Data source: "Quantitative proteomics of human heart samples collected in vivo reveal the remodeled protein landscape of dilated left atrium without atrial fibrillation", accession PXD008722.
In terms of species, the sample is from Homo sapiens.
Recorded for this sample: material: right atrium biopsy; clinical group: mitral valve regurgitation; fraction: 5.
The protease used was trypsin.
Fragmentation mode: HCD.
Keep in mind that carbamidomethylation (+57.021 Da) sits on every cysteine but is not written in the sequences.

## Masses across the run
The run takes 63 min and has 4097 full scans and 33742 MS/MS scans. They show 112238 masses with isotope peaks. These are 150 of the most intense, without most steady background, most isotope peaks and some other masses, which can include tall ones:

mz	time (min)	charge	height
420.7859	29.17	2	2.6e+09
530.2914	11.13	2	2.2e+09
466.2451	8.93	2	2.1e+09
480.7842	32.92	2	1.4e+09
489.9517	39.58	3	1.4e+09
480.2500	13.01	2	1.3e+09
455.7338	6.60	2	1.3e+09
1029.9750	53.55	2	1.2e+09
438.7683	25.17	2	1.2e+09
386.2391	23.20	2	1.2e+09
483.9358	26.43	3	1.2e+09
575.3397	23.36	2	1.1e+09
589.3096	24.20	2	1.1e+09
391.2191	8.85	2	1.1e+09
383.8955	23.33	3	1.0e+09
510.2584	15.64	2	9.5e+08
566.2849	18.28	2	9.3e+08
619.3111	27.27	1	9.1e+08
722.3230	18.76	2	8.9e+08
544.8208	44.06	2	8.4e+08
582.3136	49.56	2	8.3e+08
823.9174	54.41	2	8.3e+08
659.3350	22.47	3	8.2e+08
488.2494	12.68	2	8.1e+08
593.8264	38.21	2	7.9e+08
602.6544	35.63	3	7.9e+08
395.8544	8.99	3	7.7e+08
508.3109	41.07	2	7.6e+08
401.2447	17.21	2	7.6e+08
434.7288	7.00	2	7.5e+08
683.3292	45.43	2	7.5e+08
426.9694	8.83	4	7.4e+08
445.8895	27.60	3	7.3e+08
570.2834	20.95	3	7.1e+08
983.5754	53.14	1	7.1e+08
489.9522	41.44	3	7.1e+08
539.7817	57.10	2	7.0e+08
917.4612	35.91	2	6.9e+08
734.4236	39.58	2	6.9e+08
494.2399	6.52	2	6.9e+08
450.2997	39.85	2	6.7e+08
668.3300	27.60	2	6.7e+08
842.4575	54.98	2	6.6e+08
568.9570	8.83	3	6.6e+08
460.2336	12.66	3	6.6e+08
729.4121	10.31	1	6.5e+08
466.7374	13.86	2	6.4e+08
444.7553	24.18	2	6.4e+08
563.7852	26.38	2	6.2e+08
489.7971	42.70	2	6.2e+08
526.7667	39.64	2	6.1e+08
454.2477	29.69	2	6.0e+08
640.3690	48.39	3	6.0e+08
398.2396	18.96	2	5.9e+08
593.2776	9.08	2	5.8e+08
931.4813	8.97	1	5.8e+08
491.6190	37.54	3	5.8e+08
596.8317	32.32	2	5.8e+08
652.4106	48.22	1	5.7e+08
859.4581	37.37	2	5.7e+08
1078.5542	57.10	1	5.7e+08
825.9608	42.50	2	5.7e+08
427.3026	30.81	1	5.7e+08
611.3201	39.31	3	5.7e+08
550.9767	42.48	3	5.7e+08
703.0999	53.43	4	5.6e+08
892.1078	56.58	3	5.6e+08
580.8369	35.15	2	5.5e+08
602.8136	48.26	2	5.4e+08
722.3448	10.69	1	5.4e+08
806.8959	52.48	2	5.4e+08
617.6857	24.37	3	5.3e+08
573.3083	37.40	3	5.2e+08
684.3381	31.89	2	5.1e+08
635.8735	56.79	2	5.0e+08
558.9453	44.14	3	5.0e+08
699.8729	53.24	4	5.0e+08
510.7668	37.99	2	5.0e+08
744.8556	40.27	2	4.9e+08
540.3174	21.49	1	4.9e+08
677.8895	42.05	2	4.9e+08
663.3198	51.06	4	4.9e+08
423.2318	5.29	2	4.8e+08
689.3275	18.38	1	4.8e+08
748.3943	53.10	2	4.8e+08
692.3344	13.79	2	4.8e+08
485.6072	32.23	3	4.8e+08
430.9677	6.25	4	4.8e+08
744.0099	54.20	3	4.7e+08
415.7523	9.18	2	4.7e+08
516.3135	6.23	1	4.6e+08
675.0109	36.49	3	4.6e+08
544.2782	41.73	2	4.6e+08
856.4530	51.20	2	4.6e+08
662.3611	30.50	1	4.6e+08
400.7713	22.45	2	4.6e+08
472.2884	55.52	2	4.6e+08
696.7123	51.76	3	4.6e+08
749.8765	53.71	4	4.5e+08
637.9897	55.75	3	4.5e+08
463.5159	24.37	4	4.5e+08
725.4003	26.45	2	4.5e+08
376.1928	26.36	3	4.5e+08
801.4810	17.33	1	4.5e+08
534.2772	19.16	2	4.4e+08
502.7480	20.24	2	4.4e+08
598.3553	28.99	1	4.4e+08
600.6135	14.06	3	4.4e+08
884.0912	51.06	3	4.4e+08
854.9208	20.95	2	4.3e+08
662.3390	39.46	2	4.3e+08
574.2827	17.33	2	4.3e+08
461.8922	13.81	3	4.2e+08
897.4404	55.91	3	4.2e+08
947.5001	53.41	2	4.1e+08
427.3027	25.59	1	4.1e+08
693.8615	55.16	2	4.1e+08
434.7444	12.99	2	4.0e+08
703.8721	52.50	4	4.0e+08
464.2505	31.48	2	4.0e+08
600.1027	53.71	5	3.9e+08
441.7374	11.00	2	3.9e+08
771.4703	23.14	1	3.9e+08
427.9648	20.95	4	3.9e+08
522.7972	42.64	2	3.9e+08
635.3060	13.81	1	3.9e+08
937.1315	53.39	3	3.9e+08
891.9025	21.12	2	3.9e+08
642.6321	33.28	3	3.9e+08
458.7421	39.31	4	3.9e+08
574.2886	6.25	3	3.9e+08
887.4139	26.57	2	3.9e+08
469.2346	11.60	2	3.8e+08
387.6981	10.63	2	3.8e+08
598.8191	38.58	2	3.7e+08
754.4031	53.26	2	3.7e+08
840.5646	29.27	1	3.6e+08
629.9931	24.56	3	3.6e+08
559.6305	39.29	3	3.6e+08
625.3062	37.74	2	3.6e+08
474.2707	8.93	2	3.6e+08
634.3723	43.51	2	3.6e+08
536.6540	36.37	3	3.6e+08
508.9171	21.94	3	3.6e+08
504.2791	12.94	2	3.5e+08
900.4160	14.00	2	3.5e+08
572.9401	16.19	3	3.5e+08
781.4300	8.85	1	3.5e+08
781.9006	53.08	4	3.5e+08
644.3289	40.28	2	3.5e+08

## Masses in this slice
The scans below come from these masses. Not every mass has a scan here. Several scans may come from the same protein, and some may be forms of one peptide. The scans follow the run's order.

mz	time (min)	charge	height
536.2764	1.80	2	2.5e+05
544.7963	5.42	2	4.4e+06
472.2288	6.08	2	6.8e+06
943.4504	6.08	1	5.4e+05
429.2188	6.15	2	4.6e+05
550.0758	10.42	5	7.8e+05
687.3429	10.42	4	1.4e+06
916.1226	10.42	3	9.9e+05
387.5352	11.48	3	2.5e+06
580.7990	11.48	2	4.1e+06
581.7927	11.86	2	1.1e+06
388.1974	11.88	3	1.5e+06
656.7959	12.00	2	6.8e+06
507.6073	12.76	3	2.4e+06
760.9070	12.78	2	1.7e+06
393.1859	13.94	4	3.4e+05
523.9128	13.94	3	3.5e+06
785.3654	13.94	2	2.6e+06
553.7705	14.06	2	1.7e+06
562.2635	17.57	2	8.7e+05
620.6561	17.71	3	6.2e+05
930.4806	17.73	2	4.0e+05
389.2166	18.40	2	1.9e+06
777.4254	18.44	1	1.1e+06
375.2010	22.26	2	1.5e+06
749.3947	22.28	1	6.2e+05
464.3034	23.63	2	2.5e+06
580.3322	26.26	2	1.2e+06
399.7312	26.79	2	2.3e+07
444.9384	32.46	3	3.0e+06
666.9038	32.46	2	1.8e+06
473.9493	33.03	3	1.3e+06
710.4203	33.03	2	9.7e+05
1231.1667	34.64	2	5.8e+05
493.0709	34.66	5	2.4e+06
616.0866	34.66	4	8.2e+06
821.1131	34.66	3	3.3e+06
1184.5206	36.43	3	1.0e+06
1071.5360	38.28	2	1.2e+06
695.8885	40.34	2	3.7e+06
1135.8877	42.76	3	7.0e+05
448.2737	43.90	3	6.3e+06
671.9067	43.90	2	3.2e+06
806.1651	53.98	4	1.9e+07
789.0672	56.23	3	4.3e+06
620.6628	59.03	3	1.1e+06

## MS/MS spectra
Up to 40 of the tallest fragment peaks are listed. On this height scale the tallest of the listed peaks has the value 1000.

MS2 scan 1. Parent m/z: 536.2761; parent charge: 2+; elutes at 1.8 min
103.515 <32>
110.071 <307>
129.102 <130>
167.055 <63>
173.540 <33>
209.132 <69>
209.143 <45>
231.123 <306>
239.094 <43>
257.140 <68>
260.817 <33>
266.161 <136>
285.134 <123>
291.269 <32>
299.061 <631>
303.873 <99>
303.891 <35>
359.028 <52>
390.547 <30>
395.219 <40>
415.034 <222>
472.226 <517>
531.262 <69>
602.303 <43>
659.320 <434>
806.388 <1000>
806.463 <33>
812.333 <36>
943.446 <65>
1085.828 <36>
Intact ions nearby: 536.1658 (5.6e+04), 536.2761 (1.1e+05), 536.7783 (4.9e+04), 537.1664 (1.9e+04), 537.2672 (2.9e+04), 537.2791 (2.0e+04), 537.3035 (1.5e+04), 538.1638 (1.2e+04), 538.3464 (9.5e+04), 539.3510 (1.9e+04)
Proposed peptide: KHFGAGGNQR (confidence 0.99)
Peak identities:
  110.071 Imm-H
  257.140 internal-HF-28
  266.161 b2
  285.134 internal-HF
  395.219 b3-18
  472.226 y9^2+
  531.262 y5
  602.303 y6
  659.320 y7
  806.388 y8
  943.446 y9

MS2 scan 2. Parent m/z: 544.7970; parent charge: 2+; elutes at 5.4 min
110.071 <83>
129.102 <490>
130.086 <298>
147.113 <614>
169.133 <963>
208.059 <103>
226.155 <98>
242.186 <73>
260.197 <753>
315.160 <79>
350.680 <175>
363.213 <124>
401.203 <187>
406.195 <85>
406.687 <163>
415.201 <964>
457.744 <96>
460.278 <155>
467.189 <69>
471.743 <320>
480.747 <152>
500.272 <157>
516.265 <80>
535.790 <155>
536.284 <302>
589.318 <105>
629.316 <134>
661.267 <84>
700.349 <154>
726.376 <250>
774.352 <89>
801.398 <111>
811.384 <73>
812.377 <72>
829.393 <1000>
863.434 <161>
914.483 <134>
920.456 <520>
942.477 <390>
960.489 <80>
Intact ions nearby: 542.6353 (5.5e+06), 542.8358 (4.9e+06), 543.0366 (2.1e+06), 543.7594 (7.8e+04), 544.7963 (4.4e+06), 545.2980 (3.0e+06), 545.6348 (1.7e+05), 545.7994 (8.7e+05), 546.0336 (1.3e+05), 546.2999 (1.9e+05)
Proposed peptide: KEEIEAQ[Deamidated]IK (confidence 0.99)
Peak identities:
  129.102 y1-18
  130.086 y1-17
  147.113 y1
  242.186 y2-18
  260.197 y2
  315.160 b5^2+
  350.680 b6^2+
  406.195 b7-18^2+
  406.687 b7-17^2+
  415.201 b7^2+
  460.278 y4
  471.743 b8^2+
  480.747 y8^2+
  500.272 b4
  535.790 prec-18^2+
  536.284 prec-17^2+
  589.318 y5
  629.316 b5
  700.349 b6
  801.398 a7
  811.384 b7-18
  829.393 b7
  914.483 a8
  942.477 b8
  960.489 y8

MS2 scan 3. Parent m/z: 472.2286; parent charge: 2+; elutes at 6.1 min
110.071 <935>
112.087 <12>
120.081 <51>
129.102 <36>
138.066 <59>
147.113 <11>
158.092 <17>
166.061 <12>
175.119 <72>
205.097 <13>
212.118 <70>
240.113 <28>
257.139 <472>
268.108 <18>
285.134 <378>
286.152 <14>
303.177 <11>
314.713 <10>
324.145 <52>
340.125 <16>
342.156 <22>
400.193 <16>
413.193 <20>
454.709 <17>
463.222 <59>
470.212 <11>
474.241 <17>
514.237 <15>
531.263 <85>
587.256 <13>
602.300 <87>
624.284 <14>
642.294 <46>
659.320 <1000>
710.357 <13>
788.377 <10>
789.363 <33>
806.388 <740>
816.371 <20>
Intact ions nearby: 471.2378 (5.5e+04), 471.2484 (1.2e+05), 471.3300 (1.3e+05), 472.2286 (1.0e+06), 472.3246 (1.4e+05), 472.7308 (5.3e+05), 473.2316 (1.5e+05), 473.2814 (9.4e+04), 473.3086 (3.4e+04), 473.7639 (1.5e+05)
Against scan 1, this peptide measures about 128.10 Da lighter. The peaks in common include that scan's y5, y6, y7 and y8.
Proposed peptide: HFGAGGNQR (confidence 0.99)
Peak identities:
  110.071 Imm-H
  112.087 Imm-R-17
  120.081 Imm-F
  158.092 y1-17
  175.119 y1
  205.097 internal-FG
  257.139 a2
  285.134 b2
  286.152 y2-17
  303.177 y2
  324.145 b3-18
  342.156 b3
  400.193 y3-17
  413.193 b4
  463.222 prec-18^2+
  470.212 b5
  474.241 y4
  514.237 y5-17
  531.263 y5
  602.300 y6
  642.294 y7-17
  659.320 y7
  789.363 y8-17
  806.388 y8

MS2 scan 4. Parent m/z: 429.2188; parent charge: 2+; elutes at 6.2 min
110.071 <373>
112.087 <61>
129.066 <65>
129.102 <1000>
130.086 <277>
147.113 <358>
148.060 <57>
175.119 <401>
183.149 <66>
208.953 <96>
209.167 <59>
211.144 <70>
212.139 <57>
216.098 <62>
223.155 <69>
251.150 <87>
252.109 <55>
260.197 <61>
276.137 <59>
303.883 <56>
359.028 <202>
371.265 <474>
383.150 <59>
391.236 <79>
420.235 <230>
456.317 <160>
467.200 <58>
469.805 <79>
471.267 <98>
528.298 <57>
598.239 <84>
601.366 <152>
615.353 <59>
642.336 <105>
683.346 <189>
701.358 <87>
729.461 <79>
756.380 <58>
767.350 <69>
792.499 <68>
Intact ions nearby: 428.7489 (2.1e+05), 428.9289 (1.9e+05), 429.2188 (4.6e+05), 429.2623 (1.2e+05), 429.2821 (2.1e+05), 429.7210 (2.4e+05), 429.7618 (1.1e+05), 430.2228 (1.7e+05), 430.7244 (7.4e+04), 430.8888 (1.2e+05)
Proposed peptide: TNNHMLK (confidence 0.85); or TNNHIMK (confidence 0.15)
More than one sequence is compatible with the scan.
Peak identities under the best match:
  110.071 Imm-H
  129.102 y1-18
  130.086 y1-17
  147.113 y1
  216.098 b2
  260.197 y2
  383.150 internal-NHM
  391.236 y3
  467.200 b4
  528.298 y4
  598.239 b5
  642.336 y5
  756.380 y6

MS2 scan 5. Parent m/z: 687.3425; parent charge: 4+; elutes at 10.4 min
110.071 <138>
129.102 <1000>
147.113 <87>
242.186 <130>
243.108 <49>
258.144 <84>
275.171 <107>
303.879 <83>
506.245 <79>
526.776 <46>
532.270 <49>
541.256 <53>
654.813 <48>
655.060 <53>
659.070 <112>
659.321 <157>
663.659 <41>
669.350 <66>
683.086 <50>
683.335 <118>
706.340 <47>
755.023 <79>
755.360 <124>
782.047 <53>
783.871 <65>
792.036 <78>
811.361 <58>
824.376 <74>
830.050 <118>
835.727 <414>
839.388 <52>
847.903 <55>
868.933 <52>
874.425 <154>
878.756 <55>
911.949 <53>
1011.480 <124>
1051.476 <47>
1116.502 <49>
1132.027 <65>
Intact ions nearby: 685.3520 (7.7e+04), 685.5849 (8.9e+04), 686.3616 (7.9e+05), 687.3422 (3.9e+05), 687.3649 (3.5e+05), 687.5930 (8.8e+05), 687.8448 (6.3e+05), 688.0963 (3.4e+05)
Proposed peptide: LKNQSESHKQAQENLHDQVQEQK (confidence 0.90)
Peak identities:
  110.071 Imm-H
  129.102 y1-18
  147.113 y1
  242.186 b2
  243.108 internal-NQ
  258.144 y2-17
  275.171 y2
  506.245 y8^2+
  526.776 b9^2+
  532.270 y4
  659.070 y22^4+
  659.321 y22^4+ iso1
  683.086 prec-17^4+
  683.335 b6-17
  755.023 y19^3+
  755.360 y19^3+ iso1
  783.871 y13^2+
  835.727 y21^3+
  839.388 y14-17^2+
  847.903 y14^2+
  874.425 y7
  911.949 y15^2+
  1011.480 y8
  1132.027 y19^2+

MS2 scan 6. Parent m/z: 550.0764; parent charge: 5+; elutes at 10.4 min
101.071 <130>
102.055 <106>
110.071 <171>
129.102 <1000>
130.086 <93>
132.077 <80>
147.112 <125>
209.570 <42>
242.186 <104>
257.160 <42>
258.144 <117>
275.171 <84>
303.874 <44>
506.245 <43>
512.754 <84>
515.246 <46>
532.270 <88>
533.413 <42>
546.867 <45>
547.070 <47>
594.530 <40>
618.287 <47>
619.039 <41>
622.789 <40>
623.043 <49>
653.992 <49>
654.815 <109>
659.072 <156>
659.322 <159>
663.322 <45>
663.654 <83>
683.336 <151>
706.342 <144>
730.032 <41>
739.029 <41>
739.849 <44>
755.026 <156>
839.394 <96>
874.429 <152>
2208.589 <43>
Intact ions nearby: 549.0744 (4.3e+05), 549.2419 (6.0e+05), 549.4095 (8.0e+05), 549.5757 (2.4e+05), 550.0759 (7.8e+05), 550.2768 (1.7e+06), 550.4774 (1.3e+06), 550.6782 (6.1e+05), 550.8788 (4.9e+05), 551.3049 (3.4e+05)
Same neutral mass as scan 5, at another charge and at about the same time. Recurring here: scan 5's b2, y1, y2, y4, y7, y8^2+ and y19^3+.
Proposed peptide: LKNQSESHKQAQENLHDQVQEQK (confidence 0.90)
Peak identities:
  101.071 Imm-Q
  102.055 Imm-E
  110.071 Imm-H
  129.102 y1-18
  130.086 y1-17
  147.112 y1
  242.186 b2
  257.160 y2-18
  258.144 y2-17
  275.171 y2
  506.245 y8^2+
  515.246 y4-17
  532.270 y4
  653.992 y16^3+
  663.322 b17^3+
  663.654 b17^3+ iso1
  683.336 b6-17
  739.029 b19^3+
  739.849 y12-17^2+
  755.026 y19^3+
  839.394 y14-17^2+
  874.429 y7

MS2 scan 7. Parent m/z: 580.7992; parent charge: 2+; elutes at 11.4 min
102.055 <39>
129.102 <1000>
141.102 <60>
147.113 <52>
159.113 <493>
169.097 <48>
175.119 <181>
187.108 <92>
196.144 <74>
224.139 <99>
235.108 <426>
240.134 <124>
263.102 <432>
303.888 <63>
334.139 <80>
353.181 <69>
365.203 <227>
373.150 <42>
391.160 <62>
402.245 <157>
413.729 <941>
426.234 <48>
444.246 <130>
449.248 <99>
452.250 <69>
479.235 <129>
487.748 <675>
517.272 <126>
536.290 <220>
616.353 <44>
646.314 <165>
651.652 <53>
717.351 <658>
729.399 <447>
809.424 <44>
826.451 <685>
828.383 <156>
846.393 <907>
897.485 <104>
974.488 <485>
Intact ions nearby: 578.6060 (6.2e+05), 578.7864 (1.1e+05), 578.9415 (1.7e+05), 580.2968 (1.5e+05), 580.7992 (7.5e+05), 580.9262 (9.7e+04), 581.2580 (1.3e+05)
Proposed peptide: SVKEAEDNIR (confidence 0.99)
Peak identities:
  102.055 Imm-E
  159.113 a2
  169.097 b2-18
  175.119 y1
  187.108 b2
  402.245 y3
  426.234 b4-18
  444.246 b4
  479.235 y8-17^2+
  487.748 y8^2+
  517.272 y4
  646.314 y5
  717.351 y6
  828.383 y7-18
  846.393 y7
  974.488 y8

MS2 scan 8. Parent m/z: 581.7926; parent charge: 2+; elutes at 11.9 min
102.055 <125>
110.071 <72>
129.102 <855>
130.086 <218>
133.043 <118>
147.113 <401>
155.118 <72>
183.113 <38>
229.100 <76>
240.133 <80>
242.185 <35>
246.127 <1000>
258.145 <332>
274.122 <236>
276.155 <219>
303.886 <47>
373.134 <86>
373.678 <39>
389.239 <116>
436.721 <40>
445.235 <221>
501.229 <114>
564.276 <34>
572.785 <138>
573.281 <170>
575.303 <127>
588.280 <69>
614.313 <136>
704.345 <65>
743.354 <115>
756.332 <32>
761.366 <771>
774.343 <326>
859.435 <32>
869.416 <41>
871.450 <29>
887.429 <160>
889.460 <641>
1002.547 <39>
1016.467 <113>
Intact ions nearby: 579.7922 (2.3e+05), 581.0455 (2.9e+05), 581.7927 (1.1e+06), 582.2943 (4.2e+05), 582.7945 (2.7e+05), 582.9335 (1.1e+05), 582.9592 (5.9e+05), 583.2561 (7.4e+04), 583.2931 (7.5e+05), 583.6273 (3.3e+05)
Proposed peptide: CLKGEGEIEK (confidence 0.99)
Peak identities:
  102.055 Imm-E
  129.102 y1-18
  130.086 y1-17
  133.043 a1
  147.113 y1
  242.185 internal-LK
  246.127 a2
  258.145 y2-18
  274.122 b2
  276.155 y2
  373.134 internal-GEGE
  389.239 y3
  436.721 y8-17^2+
  445.235 y8^2+
  572.785 prec-18^2+
  573.281 prec-17^2+
  575.303 y5
  588.280 b5
  704.345 y6
  743.354 y7-18
  756.332 b7-18
  761.366 y7
  774.343 b7
  859.435 a8
  869.416 b8-18
  871.450 y8-18
  887.429 b8
  889.460 y8
  1002.547 y9
  1016.467 b9

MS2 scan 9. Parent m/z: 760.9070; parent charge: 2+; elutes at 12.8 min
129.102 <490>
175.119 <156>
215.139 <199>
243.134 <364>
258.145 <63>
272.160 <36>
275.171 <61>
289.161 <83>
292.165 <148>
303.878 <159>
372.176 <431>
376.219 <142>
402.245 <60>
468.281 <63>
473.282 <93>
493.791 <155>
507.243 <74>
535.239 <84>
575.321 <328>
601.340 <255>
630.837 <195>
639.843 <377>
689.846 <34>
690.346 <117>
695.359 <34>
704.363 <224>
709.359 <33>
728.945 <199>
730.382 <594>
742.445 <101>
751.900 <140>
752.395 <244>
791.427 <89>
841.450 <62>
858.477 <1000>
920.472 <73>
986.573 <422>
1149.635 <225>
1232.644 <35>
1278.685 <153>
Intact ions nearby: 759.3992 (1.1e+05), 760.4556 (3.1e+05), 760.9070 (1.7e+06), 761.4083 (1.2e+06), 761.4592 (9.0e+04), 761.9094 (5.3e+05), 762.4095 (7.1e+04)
Proposed peptide: LEEYKKEQAINR (confidence 0.99)
Peak identities:
  175.119 y1
  215.139 a2
  243.134 b2
  258.145 internal-KE
  289.161 y2
  292.165 internal-YK
  372.176 b3
  402.245 y3
  473.282 y4
  493.791 y8^2+
  507.243 a4
  535.239 b4
  575.321 y9^2+
  601.340 y5
  630.837 y10-18^2+
  639.843 y10^2+
  695.359 y11-18^2+
  704.363 y11^2+
  730.382 y6
  751.900 prec-18^2+
  752.395 prec-17^2+
  791.427 b6
  841.450 y7-17
  858.477 y7
  920.472 b7
  986.573 y8
  1149.635 y9
  1232.644 b10
  1278.685 y10

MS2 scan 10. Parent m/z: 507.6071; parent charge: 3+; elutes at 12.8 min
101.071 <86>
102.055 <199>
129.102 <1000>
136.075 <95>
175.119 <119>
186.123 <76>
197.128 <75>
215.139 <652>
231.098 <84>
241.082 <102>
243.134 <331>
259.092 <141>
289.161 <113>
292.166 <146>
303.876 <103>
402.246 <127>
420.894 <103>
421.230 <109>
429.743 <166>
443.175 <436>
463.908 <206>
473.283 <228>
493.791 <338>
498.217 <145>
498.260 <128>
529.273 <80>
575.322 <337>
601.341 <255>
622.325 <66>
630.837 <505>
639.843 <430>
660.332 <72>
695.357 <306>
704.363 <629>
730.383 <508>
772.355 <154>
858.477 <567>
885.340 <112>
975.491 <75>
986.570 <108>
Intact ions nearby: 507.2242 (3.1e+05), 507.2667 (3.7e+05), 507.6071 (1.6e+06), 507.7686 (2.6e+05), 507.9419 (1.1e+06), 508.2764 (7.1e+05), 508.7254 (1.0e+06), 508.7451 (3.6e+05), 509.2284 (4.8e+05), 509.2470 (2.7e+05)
The same neutral mass as scan 9, at another charge and at about the same time. Recurring here: that scan's y5, y6, y7, y8, y8^2+, y9^2+, y10^2+ and y11^2+.
Proposed peptide: LEEYKKEQAINR (confidence 0.99)
Peak identities:
  101.071 Imm-Q
  102.055 Imm-E
  136.075 Imm-Y
  175.119 y1
  215.139 a2
  231.098 internal-EE-28
  241.082 internal-EE-18
  243.134 b2
  259.092 internal-EE
  289.161 y2
  292.166 internal-YK
  402.246 y3
  421.230 y7-17^2+
  429.743 y7^2+
  473.283 y4
  493.791 y8^2+
  575.322 y9^2+
  601.341 y5
  630.837 y10-18^2+
  639.843 y10^2+
  695.357 y11-18^2+
  704.363 y11^2+
  730.383 y6
  858.477 y7
  986.570 y8

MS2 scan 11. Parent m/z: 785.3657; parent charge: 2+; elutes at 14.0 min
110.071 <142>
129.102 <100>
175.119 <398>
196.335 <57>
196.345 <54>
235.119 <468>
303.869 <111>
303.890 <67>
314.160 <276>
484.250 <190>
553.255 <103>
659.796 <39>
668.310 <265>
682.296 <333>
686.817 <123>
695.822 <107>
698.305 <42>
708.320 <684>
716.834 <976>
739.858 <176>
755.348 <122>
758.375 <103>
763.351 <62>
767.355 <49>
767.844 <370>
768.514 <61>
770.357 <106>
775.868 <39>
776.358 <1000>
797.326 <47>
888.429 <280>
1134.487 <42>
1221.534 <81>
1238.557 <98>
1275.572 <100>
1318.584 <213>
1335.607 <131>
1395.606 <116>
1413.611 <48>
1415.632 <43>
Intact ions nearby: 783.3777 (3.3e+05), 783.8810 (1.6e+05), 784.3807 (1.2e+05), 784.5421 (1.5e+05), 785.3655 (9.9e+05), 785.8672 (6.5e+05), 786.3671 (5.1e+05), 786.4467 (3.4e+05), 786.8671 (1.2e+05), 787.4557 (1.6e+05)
Proposed peptide: HPPSPTRDECFAR (confidence 0.99)
Peak identities:
  110.071 Imm-H
  175.119 y1
  235.119 b2
  314.160 b3-18
  553.255 y4
  659.796 y11-17^2+
  668.310 y11^2+
  682.296 y5
  698.305 b12^2+
  708.320 y12-17^2+
  716.834 y12^2+
  776.358 prec-18^2+
  797.326 y6
  888.429 b8
  1134.487 y9-17
  1221.534 y10-17
  1238.557 y10
  1318.584 y11-17
  1335.607 y11
  1395.606 b12
  1415.632 y12-17

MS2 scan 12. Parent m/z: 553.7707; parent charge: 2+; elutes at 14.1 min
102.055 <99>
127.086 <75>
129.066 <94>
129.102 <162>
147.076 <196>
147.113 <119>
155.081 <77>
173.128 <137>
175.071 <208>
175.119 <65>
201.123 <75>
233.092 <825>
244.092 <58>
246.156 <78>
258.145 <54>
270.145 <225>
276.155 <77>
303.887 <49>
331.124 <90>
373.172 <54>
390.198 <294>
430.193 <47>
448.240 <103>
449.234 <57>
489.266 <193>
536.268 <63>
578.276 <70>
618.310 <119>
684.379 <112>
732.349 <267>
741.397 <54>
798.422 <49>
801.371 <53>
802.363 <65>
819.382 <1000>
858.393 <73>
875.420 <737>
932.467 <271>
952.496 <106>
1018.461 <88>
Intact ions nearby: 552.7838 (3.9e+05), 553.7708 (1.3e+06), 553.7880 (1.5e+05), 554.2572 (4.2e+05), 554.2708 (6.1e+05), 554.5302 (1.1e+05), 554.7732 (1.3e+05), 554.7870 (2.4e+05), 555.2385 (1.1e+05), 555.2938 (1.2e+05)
Proposed peptide: SSLSNEVNEK (confidence 0.99)
Peak identities:
  102.055 Imm-E
  129.102 y1-18
  147.076 a2
  147.113 y1
  173.128 internal-SL-28
  175.071 b2
  201.123 internal-SL
  244.092 internal-NE
  258.145 y2-18
  270.145 b3-18
  276.155 y2
  331.124 internal-SNE
  373.172 y3-17
  390.198 y3
  430.193 internal-SNEV
  489.266 y4
  618.310 y5
  732.349 y6
  801.371 y7-18
  802.363 y7-17
  819.382 y7
  932.467 y8

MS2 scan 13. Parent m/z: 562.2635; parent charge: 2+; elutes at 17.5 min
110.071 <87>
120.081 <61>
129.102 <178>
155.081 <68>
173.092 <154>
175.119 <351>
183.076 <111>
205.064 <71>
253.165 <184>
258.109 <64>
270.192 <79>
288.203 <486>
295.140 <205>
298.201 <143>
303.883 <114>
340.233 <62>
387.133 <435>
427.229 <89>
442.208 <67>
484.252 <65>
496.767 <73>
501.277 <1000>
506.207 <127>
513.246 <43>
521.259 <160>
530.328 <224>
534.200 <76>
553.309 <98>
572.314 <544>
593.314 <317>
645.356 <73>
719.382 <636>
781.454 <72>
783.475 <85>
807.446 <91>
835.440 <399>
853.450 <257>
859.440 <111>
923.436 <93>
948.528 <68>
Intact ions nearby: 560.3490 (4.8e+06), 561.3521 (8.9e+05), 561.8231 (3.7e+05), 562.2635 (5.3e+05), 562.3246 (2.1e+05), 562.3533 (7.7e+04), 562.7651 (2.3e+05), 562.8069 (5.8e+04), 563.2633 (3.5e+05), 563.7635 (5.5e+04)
Proposed peptide: EAGM[Oxidation]FAPTQR (confidence 0.99)
Peak identities:
  120.081 Imm-F
  173.092 a2
  175.119 y1
  183.076 b2-18
  205.064 internal-GM[Oxidation]
  258.109 b3
  387.133 b4-18
  484.252 y4-17
  501.277 y4
  534.200 b5-18
  572.314 y5
  719.382 y6
  859.440 y8-64
  923.436 y8

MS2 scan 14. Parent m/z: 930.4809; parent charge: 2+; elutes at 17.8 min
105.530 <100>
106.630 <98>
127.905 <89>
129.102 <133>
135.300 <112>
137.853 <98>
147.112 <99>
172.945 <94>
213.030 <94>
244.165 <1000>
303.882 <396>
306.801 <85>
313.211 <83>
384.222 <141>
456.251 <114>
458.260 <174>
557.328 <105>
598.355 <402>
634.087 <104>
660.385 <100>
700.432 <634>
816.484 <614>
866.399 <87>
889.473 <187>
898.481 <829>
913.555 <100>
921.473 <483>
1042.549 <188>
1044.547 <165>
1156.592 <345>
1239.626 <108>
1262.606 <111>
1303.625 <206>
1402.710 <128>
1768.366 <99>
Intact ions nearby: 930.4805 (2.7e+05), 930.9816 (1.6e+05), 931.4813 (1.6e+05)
Proposed peptide: KTEVVM[Oxidation]NSQQTPVGTPK (confidence 0.90)
Peak identities:
  129.102 y1-18
  147.112 y1
  244.165 y2
  384.222 y4-18
  458.260 b4
  557.328 b5
  598.355 y6
  898.481 prec-64^2+
  921.473 prec-18^2+
  1042.549 y10
  1156.592 y11
  1239.626 y12-64
  1262.606 b11
  1303.625 y12

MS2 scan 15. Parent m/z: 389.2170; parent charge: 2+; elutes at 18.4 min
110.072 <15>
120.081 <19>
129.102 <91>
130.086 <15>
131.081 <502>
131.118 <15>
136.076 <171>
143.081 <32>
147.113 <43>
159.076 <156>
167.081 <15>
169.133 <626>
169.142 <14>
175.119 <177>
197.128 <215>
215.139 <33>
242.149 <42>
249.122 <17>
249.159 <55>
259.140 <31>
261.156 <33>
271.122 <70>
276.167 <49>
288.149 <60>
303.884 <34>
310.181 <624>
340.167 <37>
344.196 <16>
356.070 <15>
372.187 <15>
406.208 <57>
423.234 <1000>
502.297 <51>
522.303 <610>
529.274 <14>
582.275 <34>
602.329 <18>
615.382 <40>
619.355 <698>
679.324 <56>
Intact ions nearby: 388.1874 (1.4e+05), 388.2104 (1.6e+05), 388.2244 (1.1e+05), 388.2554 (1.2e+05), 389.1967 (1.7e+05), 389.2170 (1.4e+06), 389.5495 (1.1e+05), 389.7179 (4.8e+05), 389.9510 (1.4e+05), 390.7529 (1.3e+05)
Proposed peptide: SAPVFTR (confidence 0.99)
Peak identities:
  120.081 Imm-F
  131.081 a2
  159.076 b2
  169.133 internal-PV-28
  175.119 y1
  197.128 internal-PV
  249.122 internal-FT
  259.140 y2-17
  276.167 y2
  310.181 y5^2+
  344.196 internal-PVF
  406.208 y3-17
  423.234 y3
  522.303 y4
  602.329 y5-17
  619.355 y5

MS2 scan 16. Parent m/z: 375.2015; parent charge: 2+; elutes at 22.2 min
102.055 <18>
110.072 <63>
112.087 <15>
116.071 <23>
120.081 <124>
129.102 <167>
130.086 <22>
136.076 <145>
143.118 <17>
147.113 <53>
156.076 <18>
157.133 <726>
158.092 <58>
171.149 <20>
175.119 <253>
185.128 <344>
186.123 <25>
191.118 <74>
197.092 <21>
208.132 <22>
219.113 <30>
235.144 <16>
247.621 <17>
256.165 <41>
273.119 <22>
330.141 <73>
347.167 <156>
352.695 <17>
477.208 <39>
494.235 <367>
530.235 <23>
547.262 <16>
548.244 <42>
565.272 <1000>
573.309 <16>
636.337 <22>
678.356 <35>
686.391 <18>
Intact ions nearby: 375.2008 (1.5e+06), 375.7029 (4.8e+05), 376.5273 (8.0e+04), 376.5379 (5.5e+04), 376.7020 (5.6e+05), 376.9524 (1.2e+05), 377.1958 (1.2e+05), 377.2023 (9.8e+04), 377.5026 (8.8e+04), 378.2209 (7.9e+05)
Proposed peptide: ALAFGDR (confidence 0.99)
Peak identities:
  112.087 Imm-R-17
  120.081 Imm-F
  157.133 a2
  158.092 y1-17
  175.119 y1
  185.128 b2
  191.118 internal-AF-28
  219.113 internal-AF
  247.621 y4^2+
  256.165 b3
  273.119 y2-17
  330.141 y3-17
  347.167 y3
  477.208 y4-17
  494.235 y4
  547.262 y5-18
  548.244 y5-17
  565.272 y5
  678.356 y6

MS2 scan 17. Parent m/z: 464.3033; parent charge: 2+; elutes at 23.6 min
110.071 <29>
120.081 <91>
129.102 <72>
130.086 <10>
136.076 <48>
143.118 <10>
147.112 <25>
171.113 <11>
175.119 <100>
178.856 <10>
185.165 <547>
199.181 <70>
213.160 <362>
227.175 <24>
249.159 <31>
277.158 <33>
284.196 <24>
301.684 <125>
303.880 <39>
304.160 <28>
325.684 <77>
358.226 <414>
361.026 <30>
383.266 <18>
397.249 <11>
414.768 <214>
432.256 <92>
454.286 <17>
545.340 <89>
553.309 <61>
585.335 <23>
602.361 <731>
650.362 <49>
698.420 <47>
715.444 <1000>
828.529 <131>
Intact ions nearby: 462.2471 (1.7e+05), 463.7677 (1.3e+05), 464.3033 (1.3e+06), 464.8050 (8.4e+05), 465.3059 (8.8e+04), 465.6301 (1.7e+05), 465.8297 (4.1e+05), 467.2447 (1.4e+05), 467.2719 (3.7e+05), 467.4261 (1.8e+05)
Proposed peptide: VLLGLKER (confidence 0.99)
Peak identities:
  143.118 internal-LG-28
  171.113 internal-LG
  175.119 y1
  185.165 a2
  199.181 internal-LL-28
  213.160 b2
  227.175 internal-LL
  284.196 internal-LLG
  301.684 y5^2+
  304.160 y2
  358.226 y6^2+
  383.266 b4
  414.768 y7^2+
  432.256 y3
  545.340 y4
  585.335 y5-17
  602.361 y5
  698.420 y6-17
  715.444 y6
  828.529 y7

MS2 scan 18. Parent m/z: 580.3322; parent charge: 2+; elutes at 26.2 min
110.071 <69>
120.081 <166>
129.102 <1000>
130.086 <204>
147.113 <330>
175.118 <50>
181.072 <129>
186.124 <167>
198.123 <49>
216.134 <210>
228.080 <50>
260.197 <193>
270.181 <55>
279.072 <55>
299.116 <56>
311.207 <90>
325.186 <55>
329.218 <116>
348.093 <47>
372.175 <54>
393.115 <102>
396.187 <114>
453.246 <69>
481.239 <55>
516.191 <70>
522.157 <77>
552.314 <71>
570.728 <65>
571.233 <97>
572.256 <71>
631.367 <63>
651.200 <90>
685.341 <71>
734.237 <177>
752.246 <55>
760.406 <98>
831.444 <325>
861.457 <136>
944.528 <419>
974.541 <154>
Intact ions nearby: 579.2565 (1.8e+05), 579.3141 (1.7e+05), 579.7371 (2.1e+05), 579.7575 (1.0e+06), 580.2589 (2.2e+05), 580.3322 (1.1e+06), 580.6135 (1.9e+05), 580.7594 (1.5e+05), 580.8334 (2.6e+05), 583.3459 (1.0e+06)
Proposed peptide: SKLAEIEEIK (confidence 0.99)
Peak identities:
  129.102 y1-18
  130.086 y1-17
  147.113 y1
  198.123 b2-18
  216.134 b2
  260.197 y2
  311.207 b3-18
  329.218 b3
  372.175 internal-EIE
  631.367 y5
  760.406 y6
  831.444 y7
  944.528 y8

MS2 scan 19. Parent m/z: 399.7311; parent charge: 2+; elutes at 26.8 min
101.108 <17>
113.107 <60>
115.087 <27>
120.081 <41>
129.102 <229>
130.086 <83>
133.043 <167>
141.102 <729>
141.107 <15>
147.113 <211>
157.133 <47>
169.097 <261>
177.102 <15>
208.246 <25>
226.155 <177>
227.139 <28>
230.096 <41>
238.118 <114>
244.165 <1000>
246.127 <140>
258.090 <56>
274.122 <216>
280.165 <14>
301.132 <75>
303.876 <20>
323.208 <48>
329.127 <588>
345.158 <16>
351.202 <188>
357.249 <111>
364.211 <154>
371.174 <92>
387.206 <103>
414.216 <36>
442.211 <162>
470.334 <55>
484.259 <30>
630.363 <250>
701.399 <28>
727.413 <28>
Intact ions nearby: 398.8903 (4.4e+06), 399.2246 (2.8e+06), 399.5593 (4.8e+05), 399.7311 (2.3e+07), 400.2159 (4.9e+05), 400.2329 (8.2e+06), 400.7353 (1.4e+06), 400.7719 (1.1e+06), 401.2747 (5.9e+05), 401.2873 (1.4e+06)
Proposed peptide: unassigned

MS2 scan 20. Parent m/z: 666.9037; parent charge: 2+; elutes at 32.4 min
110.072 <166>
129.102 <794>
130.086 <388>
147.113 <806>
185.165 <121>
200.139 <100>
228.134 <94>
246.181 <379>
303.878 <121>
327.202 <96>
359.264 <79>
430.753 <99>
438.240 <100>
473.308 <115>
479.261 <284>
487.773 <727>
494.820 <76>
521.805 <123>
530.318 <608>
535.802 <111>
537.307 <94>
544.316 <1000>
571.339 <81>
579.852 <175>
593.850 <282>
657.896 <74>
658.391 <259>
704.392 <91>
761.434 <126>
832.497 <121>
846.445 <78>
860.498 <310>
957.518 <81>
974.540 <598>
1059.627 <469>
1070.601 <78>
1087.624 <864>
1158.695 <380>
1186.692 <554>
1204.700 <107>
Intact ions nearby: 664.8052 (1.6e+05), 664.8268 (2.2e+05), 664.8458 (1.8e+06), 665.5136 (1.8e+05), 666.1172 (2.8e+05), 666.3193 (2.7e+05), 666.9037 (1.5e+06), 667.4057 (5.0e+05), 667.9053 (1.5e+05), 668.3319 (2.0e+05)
Proposed peptide: KTDRFLVNLVK (confidence 0.99)
Peak identities:
  129.102 y1-18
  130.086 y1-17
  147.113 y1
  200.139 internal-NL-28
  228.134 internal-NL
  246.181 y2
  327.202 internal-LVN
  359.264 y3
  430.753 b7^2+
  473.308 y4
  479.261 b8-17^2+
  487.773 b8^2+
  494.820 y8^2+
  535.802 b9-17^2+
  544.316 b9^2+
  593.850 b10^2+
  657.896 prec-18^2+
  658.391 prec-17^2+
  761.434 b6
  832.497 a7
  860.498 b7
  957.518 b8-17
  974.540 b8
  1059.627 a9
  1070.601 b9-17
  1087.624 b9
  1158.695 a10
  1186.692 b10
  1204.700 y10

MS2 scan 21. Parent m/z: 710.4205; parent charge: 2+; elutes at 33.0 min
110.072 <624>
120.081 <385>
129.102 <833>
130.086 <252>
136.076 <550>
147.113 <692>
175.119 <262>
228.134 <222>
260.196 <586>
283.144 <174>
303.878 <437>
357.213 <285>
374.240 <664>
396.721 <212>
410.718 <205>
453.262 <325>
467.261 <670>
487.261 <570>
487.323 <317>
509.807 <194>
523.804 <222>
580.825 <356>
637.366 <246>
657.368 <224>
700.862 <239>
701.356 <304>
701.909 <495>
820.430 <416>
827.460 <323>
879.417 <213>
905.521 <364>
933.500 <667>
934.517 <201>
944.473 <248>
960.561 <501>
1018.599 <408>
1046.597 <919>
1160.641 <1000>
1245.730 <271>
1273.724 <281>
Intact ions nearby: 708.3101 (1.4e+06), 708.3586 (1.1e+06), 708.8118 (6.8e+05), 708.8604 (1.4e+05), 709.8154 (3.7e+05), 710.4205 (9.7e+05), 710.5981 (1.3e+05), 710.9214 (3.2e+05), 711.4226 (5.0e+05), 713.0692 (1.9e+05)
Proposed peptide: RKSDGIYIINLK (confidence 0.99)
Peak identities:
  129.102 y1-18
  130.086 y1-17
  136.076 Imm-Y
  147.113 y1
  228.134 internal-IN
  260.196 y2
  357.213 y3-17
  374.240 y3
  410.718 b7^2+
  467.261 b8^2+
  487.261 b4
  487.323 y4
  523.804 b9^2+
  580.825 b10^2+
  637.366 b11^2+
  657.368 b6
  701.909 prec-17^2+
  820.430 b7
  1018.599 a9
  1046.597 b9
  1160.641 b10
  1245.730 a11
  1273.724 b11

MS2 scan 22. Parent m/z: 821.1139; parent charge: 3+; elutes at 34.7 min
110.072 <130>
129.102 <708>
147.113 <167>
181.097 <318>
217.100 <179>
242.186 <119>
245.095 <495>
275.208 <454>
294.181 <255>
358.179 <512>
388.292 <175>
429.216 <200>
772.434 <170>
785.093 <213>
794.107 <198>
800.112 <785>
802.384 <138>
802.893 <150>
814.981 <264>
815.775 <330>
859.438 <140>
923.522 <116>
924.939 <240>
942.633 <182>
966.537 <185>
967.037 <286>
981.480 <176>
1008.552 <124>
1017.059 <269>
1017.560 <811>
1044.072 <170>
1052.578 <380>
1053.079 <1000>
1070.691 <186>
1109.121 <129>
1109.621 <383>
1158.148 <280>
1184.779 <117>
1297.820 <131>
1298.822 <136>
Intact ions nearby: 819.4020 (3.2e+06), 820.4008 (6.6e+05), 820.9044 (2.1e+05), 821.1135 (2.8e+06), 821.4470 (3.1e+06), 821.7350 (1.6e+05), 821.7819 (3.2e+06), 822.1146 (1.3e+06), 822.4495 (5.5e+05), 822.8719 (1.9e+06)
Proposed peptide: M[Oxidation]PLATSTDHGHNLQTVQLLIKK (confidence 0.99)
Peak identities:
  110.072 Imm-H
  129.102 y1-18
  147.113 y1
  181.097 b2-64
  217.100 a2
  245.095 b2
  275.208 y2
  294.181 b3-64
  358.179 b3
  388.292 y3
  429.216 b4
  814.981 y14^2+
  942.633 y8
  966.537 y17^2+
  967.037 y17^2+ iso1
  1008.552 y18-17^2+
  1017.059 y18^2+
  1044.072 y19-17^2+
  1052.578 y19^2+
  1070.691 y9
  1109.121 y20^2+
  1297.820 y11
  1298.822 y11 iso1

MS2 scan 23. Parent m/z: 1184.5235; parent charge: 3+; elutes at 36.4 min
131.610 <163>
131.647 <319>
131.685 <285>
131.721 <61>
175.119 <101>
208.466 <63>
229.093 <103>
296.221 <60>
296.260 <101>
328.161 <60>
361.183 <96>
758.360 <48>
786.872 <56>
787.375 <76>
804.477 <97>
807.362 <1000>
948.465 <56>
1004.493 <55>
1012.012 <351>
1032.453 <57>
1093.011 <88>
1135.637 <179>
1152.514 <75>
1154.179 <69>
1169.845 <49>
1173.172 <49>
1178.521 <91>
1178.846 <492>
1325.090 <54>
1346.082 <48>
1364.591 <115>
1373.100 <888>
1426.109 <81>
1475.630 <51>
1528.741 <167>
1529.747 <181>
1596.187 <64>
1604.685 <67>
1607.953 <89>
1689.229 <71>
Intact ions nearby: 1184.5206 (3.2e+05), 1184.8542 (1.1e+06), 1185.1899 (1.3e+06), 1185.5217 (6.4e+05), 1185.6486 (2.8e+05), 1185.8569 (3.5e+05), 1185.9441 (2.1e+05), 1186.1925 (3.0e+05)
Proposed peptide: NNVEQVCCSFECQPARGPP[Oxidation]GLRGDP[Oxidation]GFEGER (confidence 0.35)
Peak identities:
  175.119 y1
  229.093 b2
  328.161 b3
  361.183 y3
  758.360 y14^2+
  786.872 y15^2+
  787.375 y15^2+ iso1
  807.362 y7
  1004.493 y19-17^2+
  1093.011 y20^2+
  1178.521 prec-18^3+
  1178.846 prec-17^3+
  1346.082 y24-17^2+
  1364.591 b24-17^2+
  1373.100 b24^2+
  1426.109 y25-17^2+
  1475.630 y26-17^2+
  1596.187 b28^2+
  1689.229 b30^2+

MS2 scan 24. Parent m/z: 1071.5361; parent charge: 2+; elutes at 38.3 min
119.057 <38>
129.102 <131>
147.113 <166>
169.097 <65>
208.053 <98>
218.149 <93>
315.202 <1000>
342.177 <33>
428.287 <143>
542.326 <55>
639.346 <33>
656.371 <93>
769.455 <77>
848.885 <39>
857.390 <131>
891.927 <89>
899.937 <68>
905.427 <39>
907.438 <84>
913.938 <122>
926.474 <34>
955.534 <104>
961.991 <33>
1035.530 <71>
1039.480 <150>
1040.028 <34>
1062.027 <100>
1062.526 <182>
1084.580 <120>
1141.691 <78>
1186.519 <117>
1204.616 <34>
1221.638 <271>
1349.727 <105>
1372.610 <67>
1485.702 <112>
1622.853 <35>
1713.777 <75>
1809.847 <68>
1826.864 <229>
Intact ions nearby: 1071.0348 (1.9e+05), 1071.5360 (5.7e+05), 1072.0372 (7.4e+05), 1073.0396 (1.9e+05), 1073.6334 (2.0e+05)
Proposed peptide: MSATQCLKHEWLNNLPAK isolated at M+1 (confidence 0.99)
Peak identities:
  129.102 y1-18
  147.113 y1
  169.097 internal-PA
  218.149 y2
  315.202 y3
  342.177 internal-LNN
  428.287 y4
  542.326 y5
  639.346 y6-17
  656.371 y6
  769.455 y7
  848.885 b14-17^2+
  857.390 b14^2+
  905.427 b15-17^2+
  913.938 b15^2+
  926.474 y15^2+
  955.534 y8
  961.991 y16^2+
  1039.480 b9-18
  1062.027 prec-18^2+
  1062.526 prec-17^2+
  1084.580 y9
  1186.519 b10
  1204.616 y10-17
  1221.638 y10
  1349.727 y11
  1372.610 b11
  1485.702 b12
  1622.853 y13
  1713.777 b14
  1809.847 b15-17
  1826.864 b15

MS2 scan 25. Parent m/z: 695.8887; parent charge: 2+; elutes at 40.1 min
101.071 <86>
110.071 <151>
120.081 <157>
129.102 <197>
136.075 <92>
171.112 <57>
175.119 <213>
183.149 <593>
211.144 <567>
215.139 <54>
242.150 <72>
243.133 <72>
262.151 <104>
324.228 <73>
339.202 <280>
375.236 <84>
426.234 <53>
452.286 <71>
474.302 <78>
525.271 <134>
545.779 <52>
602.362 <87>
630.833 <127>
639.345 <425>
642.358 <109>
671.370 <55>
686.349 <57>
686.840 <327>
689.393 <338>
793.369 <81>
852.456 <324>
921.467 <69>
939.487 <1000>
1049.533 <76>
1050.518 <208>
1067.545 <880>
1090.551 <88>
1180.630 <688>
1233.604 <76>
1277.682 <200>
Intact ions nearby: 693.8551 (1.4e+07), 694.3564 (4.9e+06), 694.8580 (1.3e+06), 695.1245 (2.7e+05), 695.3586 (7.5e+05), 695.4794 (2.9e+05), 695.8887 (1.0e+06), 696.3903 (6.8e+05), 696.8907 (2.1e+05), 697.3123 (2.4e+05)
Proposed peptide: IPLQSYSQVISR (confidence 0.99)
Peak identities:
  101.071 Imm-Q
  136.075 Imm-Y
  175.119 y1
  183.149 a2
  211.144 b2
  242.150 internal-LQ
  262.151 y2
  324.228 b3
  339.202 internal-PLQ
  375.236 y3
  426.234 internal-PLQS
  452.286 b4
  474.302 y4
  525.271 y9-18^2+
  602.362 y5
  630.833 y11-17^2+
  639.345 y11^2+
  689.393 y6
  852.456 y7
  939.487 y8
  1049.533 y9-18
  1050.518 y9-17
  1067.545 y9
  1180.630 y10
  1277.682 y11

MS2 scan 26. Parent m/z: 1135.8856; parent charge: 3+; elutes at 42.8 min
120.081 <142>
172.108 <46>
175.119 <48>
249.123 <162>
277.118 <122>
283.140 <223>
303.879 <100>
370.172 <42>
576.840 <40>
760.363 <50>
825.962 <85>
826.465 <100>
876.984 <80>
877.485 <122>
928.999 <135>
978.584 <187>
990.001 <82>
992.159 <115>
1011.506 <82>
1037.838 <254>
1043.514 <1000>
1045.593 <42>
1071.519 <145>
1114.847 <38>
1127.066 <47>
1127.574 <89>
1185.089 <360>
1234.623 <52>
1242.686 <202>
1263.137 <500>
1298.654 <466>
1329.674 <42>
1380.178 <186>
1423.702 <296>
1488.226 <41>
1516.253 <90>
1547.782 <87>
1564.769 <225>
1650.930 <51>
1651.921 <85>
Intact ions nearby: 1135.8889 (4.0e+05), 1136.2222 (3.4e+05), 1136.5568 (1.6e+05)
Proposed peptide: FEPGQSYAGVVQYSHSQMQEHVSLRSPSIR isolated at M+1 (confidence 0.90)
Peak identities:
  120.081 Imm-F
  175.119 y1
  249.123 a2
  277.118 b2
  283.140 internal-PGQ
  370.172 internal-PGQS
  990.001 y17^2+
  1043.514 y28^3+
  1071.519 y18^2+
  1185.089 y20^2+
  1234.623 y21^2+
  1263.137 y22^2+
  1298.654 y23^2+
  1380.178 y24^2+
  1423.702 y25^2+
  1516.253 y27^2+
  1564.769 y28^2+

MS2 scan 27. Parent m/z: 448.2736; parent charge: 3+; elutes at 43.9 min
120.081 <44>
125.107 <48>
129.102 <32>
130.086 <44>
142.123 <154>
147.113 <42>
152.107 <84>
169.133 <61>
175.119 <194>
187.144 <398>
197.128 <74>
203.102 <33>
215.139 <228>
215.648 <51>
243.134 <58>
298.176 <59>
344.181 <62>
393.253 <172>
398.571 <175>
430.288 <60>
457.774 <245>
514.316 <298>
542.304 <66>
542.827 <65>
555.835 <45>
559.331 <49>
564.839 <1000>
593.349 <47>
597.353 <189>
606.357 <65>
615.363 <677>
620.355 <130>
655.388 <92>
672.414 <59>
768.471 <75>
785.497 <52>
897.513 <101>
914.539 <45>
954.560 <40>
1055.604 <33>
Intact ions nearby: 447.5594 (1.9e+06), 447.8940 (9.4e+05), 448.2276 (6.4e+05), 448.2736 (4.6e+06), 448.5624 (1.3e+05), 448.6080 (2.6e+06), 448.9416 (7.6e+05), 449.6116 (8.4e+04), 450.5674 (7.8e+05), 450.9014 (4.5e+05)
Proposed peptide: LTTLELLEVRR (confidence 0.99)
Peak identities:
  175.119 y1
  187.144 a2
  197.128 b2-18
  203.102 internal-TT
  215.139 b2
  215.648 y3^2+
  243.134 internal-LE
  298.176 b3-18
  344.181 internal-TLE
  393.253 y6^2+
  430.288 y3
  457.774 y7^2+
  514.316 y8^2+
  542.304 y4-17
  555.835 y9-18^2+
  559.331 y4
  564.839 y9^2+
  606.357 y10-18^2+
  615.363 y10^2+
  655.388 y5-17
  672.414 y5
  768.471 y6-17
  785.497 y6
  897.513 y7-17
  914.539 y7

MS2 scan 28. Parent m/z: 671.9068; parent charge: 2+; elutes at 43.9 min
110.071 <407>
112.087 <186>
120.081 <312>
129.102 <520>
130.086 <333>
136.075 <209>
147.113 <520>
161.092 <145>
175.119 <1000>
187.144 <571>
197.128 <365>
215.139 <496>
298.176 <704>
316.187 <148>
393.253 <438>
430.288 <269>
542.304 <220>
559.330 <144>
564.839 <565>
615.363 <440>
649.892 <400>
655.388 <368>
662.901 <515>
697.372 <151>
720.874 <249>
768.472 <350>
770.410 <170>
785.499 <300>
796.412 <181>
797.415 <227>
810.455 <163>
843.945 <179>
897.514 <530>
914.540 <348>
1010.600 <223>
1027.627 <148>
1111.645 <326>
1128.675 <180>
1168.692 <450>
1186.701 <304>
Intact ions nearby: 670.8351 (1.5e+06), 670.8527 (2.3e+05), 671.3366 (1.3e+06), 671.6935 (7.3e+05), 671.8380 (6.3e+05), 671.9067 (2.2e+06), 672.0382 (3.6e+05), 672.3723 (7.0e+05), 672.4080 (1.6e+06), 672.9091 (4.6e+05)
The same neutral mass as scan 27, in a different charge state and at about the same time. Recurring here: scan 27's y1, y3, y4, y6, y6^2+, y7, y9^2+ and y10^2+.
Proposed peptide: LTTLELLEVRR (confidence 0.99)
Peak identities:
  112.087 Imm-R-17
  175.119 y1
  187.144 a2
  197.128 b2-18
  215.139 b2
  298.176 b3-18
  316.187 b3
  393.253 y6^2+
  430.288 y3
  542.304 y4-17
  559.330 y4
  564.839 y9^2+
  615.363 y10^2+
  655.388 y5-17
  662.901 prec-18^2+
  768.472 y6-17
  785.499 y6
  897.514 y7-17
  914.540 y7
  1010.600 y8-17
  1027.627 y8
  1111.645 y9-17
  1128.675 y9
  1168.692 b10

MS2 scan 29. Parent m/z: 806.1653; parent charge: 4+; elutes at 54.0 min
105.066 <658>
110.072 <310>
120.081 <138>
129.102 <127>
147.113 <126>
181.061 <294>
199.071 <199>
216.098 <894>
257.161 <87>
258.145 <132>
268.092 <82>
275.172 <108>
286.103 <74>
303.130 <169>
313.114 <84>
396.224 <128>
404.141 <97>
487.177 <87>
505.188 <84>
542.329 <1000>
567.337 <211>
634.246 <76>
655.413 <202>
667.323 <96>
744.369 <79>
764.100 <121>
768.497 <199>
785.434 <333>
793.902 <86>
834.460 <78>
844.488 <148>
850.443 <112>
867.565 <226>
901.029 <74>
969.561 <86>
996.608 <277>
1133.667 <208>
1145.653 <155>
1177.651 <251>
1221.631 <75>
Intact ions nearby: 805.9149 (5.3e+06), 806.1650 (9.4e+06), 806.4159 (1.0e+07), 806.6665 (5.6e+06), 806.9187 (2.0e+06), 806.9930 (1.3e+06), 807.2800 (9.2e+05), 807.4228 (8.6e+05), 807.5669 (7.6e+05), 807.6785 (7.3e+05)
Proposed peptide: unidentified

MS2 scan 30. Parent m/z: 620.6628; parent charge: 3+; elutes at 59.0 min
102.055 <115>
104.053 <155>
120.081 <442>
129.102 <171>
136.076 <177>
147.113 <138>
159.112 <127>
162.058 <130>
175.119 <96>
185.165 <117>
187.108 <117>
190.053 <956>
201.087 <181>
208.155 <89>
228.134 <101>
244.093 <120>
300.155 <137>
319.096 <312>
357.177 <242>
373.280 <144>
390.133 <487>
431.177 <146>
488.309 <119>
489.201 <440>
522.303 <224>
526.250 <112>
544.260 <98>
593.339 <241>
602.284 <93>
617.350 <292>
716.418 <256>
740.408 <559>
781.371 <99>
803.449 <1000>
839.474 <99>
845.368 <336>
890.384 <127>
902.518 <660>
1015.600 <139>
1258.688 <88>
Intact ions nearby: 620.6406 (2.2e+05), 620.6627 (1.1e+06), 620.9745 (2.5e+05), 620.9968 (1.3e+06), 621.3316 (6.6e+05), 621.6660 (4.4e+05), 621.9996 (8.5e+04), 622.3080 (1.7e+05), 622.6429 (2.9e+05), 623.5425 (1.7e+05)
Proposed peptide: [Acetyl]-M[Oxidation]EAVLNELVSVEDLLK (confidence 0.99)
Peak identities:
  102.055 Imm-E
  104.053 Imm-M
  129.102 y1-18
  147.113 y1
  159.112 internal-VS-28
  162.058 a1
  187.108 internal-VS
  190.053 b1
  201.087 internal-EA
  228.134 internal-LN
  244.093 internal-NE
  300.155 internal-EAV
  319.096 b2
  357.177 internal-LNE
  373.280 y3
  390.133 b3
  431.177 internal-SVED
  488.309 y4
  489.201 b4
  602.284 b5
  617.350 y5
  716.418 y6
  781.371 b7-64
  803.449 y7
  845.368 b7
  902.518 y8
  1015.600 y9
  1258.688 y11
Likely co-fragmented peptide: FGVEQDVDMVFASFIR/3 at m/z 620.64, with y1 175.119, y4 522.303, y5 593.339, y6 740.408, y7 839.474, b8 890.384

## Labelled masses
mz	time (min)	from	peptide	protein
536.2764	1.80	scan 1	KHFGAGGNQR	VPS35
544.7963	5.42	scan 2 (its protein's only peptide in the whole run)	KEEIEAQ[Deamidated]IK	PSMD9 (rests on one peptide)
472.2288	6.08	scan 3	HFGAGGNQR	VPS35
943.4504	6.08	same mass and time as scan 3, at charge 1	HFGAGGNQR	VPS35
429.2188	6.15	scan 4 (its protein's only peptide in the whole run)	TNNHMLK	PRP4K (rests on one peptide)
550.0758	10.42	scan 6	LKNQSESHKQAQENLHDQVQEQK	EEA1
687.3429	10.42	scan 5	LKNQSESHKQAQENLHDQVQEQK	EEA1
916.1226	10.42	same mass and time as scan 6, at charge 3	LKNQSESHKQAQENLHDQVQEQK	EEA1
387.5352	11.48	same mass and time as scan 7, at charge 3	SVKEAEDNIR	PFDN1
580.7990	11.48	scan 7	SVKEAEDNIR	PFDN1
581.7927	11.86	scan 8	CLKGEGEIEK	EEA1
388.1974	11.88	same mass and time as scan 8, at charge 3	CLKGEGEIEK	EEA1
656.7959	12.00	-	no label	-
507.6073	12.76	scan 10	LEEYKKEQAINR	SMIM20
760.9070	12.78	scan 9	LEEYKKEQAINR	SMIM20
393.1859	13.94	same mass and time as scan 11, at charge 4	HPPSPTRDECFAR	ECM1
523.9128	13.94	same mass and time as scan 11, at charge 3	HPPSPTRDECFAR	ECM1
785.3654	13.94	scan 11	HPPSPTRDECFAR	ECM1
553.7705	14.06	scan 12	SSLSNEVNEK	UACA
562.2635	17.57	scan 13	EAGM[Oxidation]FAPTQR	PCYT1A
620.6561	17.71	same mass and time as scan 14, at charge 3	KTEVVM[Oxidation]NSQQTPVGTPK	PALM
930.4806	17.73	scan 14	KTEVVM[Oxidation]NSQQTPVGTPK	PALM
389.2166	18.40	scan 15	SAPVFTR	ACSF3
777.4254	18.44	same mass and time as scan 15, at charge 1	SAPVFTR	ACSF3
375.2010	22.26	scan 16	ALAFGDR	ACSF3
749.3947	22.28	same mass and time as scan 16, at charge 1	ALAFGDR	ACSF3
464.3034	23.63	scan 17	VLLGLKER	ASPH
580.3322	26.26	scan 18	SKLAEIEEIK	EEA1
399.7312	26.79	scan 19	no label	-
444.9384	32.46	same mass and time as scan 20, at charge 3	KTDRFLVNLVK	AFM
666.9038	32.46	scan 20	KTDRFLVNLVK	AFM
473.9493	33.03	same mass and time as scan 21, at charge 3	RKSDGIYIINLK	RPSA (or a close relative)
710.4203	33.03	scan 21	RKSDGIYIINLK	RPSA (or a close relative)
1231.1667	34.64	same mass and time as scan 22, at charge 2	M[Oxidation]PLATSTDHGHNLQTVQLLIKK	SPTBN1
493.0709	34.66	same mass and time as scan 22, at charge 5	M[Oxidation]PLATSTDHGHNLQTVQLLIKK	SPTBN1
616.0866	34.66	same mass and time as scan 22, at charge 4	M[Oxidation]PLATSTDHGHNLQTVQLLIKK	SPTBN1
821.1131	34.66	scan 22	M[Oxidation]PLATSTDHGHNLQTVQLLIKK	SPTBN1
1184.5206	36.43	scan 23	NNVEQVCCSFECQPARGPP[Oxidation]GLRGDP[Oxidation]GFEGER (only a guess)	COL6A1, if the peptide is right
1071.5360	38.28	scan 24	MSATQCLKHEWLNNLPAK isolated at M+1	MYLK3
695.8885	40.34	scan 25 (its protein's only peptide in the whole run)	IPLQSYSQVISR	POPDC2 (rests on one peptide)
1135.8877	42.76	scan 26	FEPGQSYAGVVQYSHSQMQEHVSLRSPSIR isolated at M+1	COL6A1
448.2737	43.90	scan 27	LTTLELLEVRR	SPTBN1
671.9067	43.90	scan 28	LTTLELLEVRR	SPTBN1
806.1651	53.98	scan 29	no label	-
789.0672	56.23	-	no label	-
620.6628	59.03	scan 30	[Acetyl]-M[Oxidation]EAVLNELVSVEDLLK	FIS1

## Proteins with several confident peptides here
- Scans 1 and 3: 2 peptides of Vacuolar protein sorting-associated protein 35 (VPS35, Q96QK1). These scans cover residues 515-524 of its 796 residues.
- Scans 5, 6, 8 and 18: 3 peptides of Early endosome antigen 1 (EEA1, Q15075). These scans cover residues 584-606, 1124-1133 and 1299-1308 of its 1411 residues.
- Scans 15 and 16: 2 peptides of Malonate--CoA ligase ACSF3, mitochondrial (ACSF3, Q4G176). These scans cover residues 43-56 of its 576 residues.
- Scans 22, 27 and 28: 2 peptides of Spectrin beta chain, non-erythrocytic 1 (SPTBN1, Q01082). These scans cover residues 1505-1526 and 2079-2089 of its 2364 residues.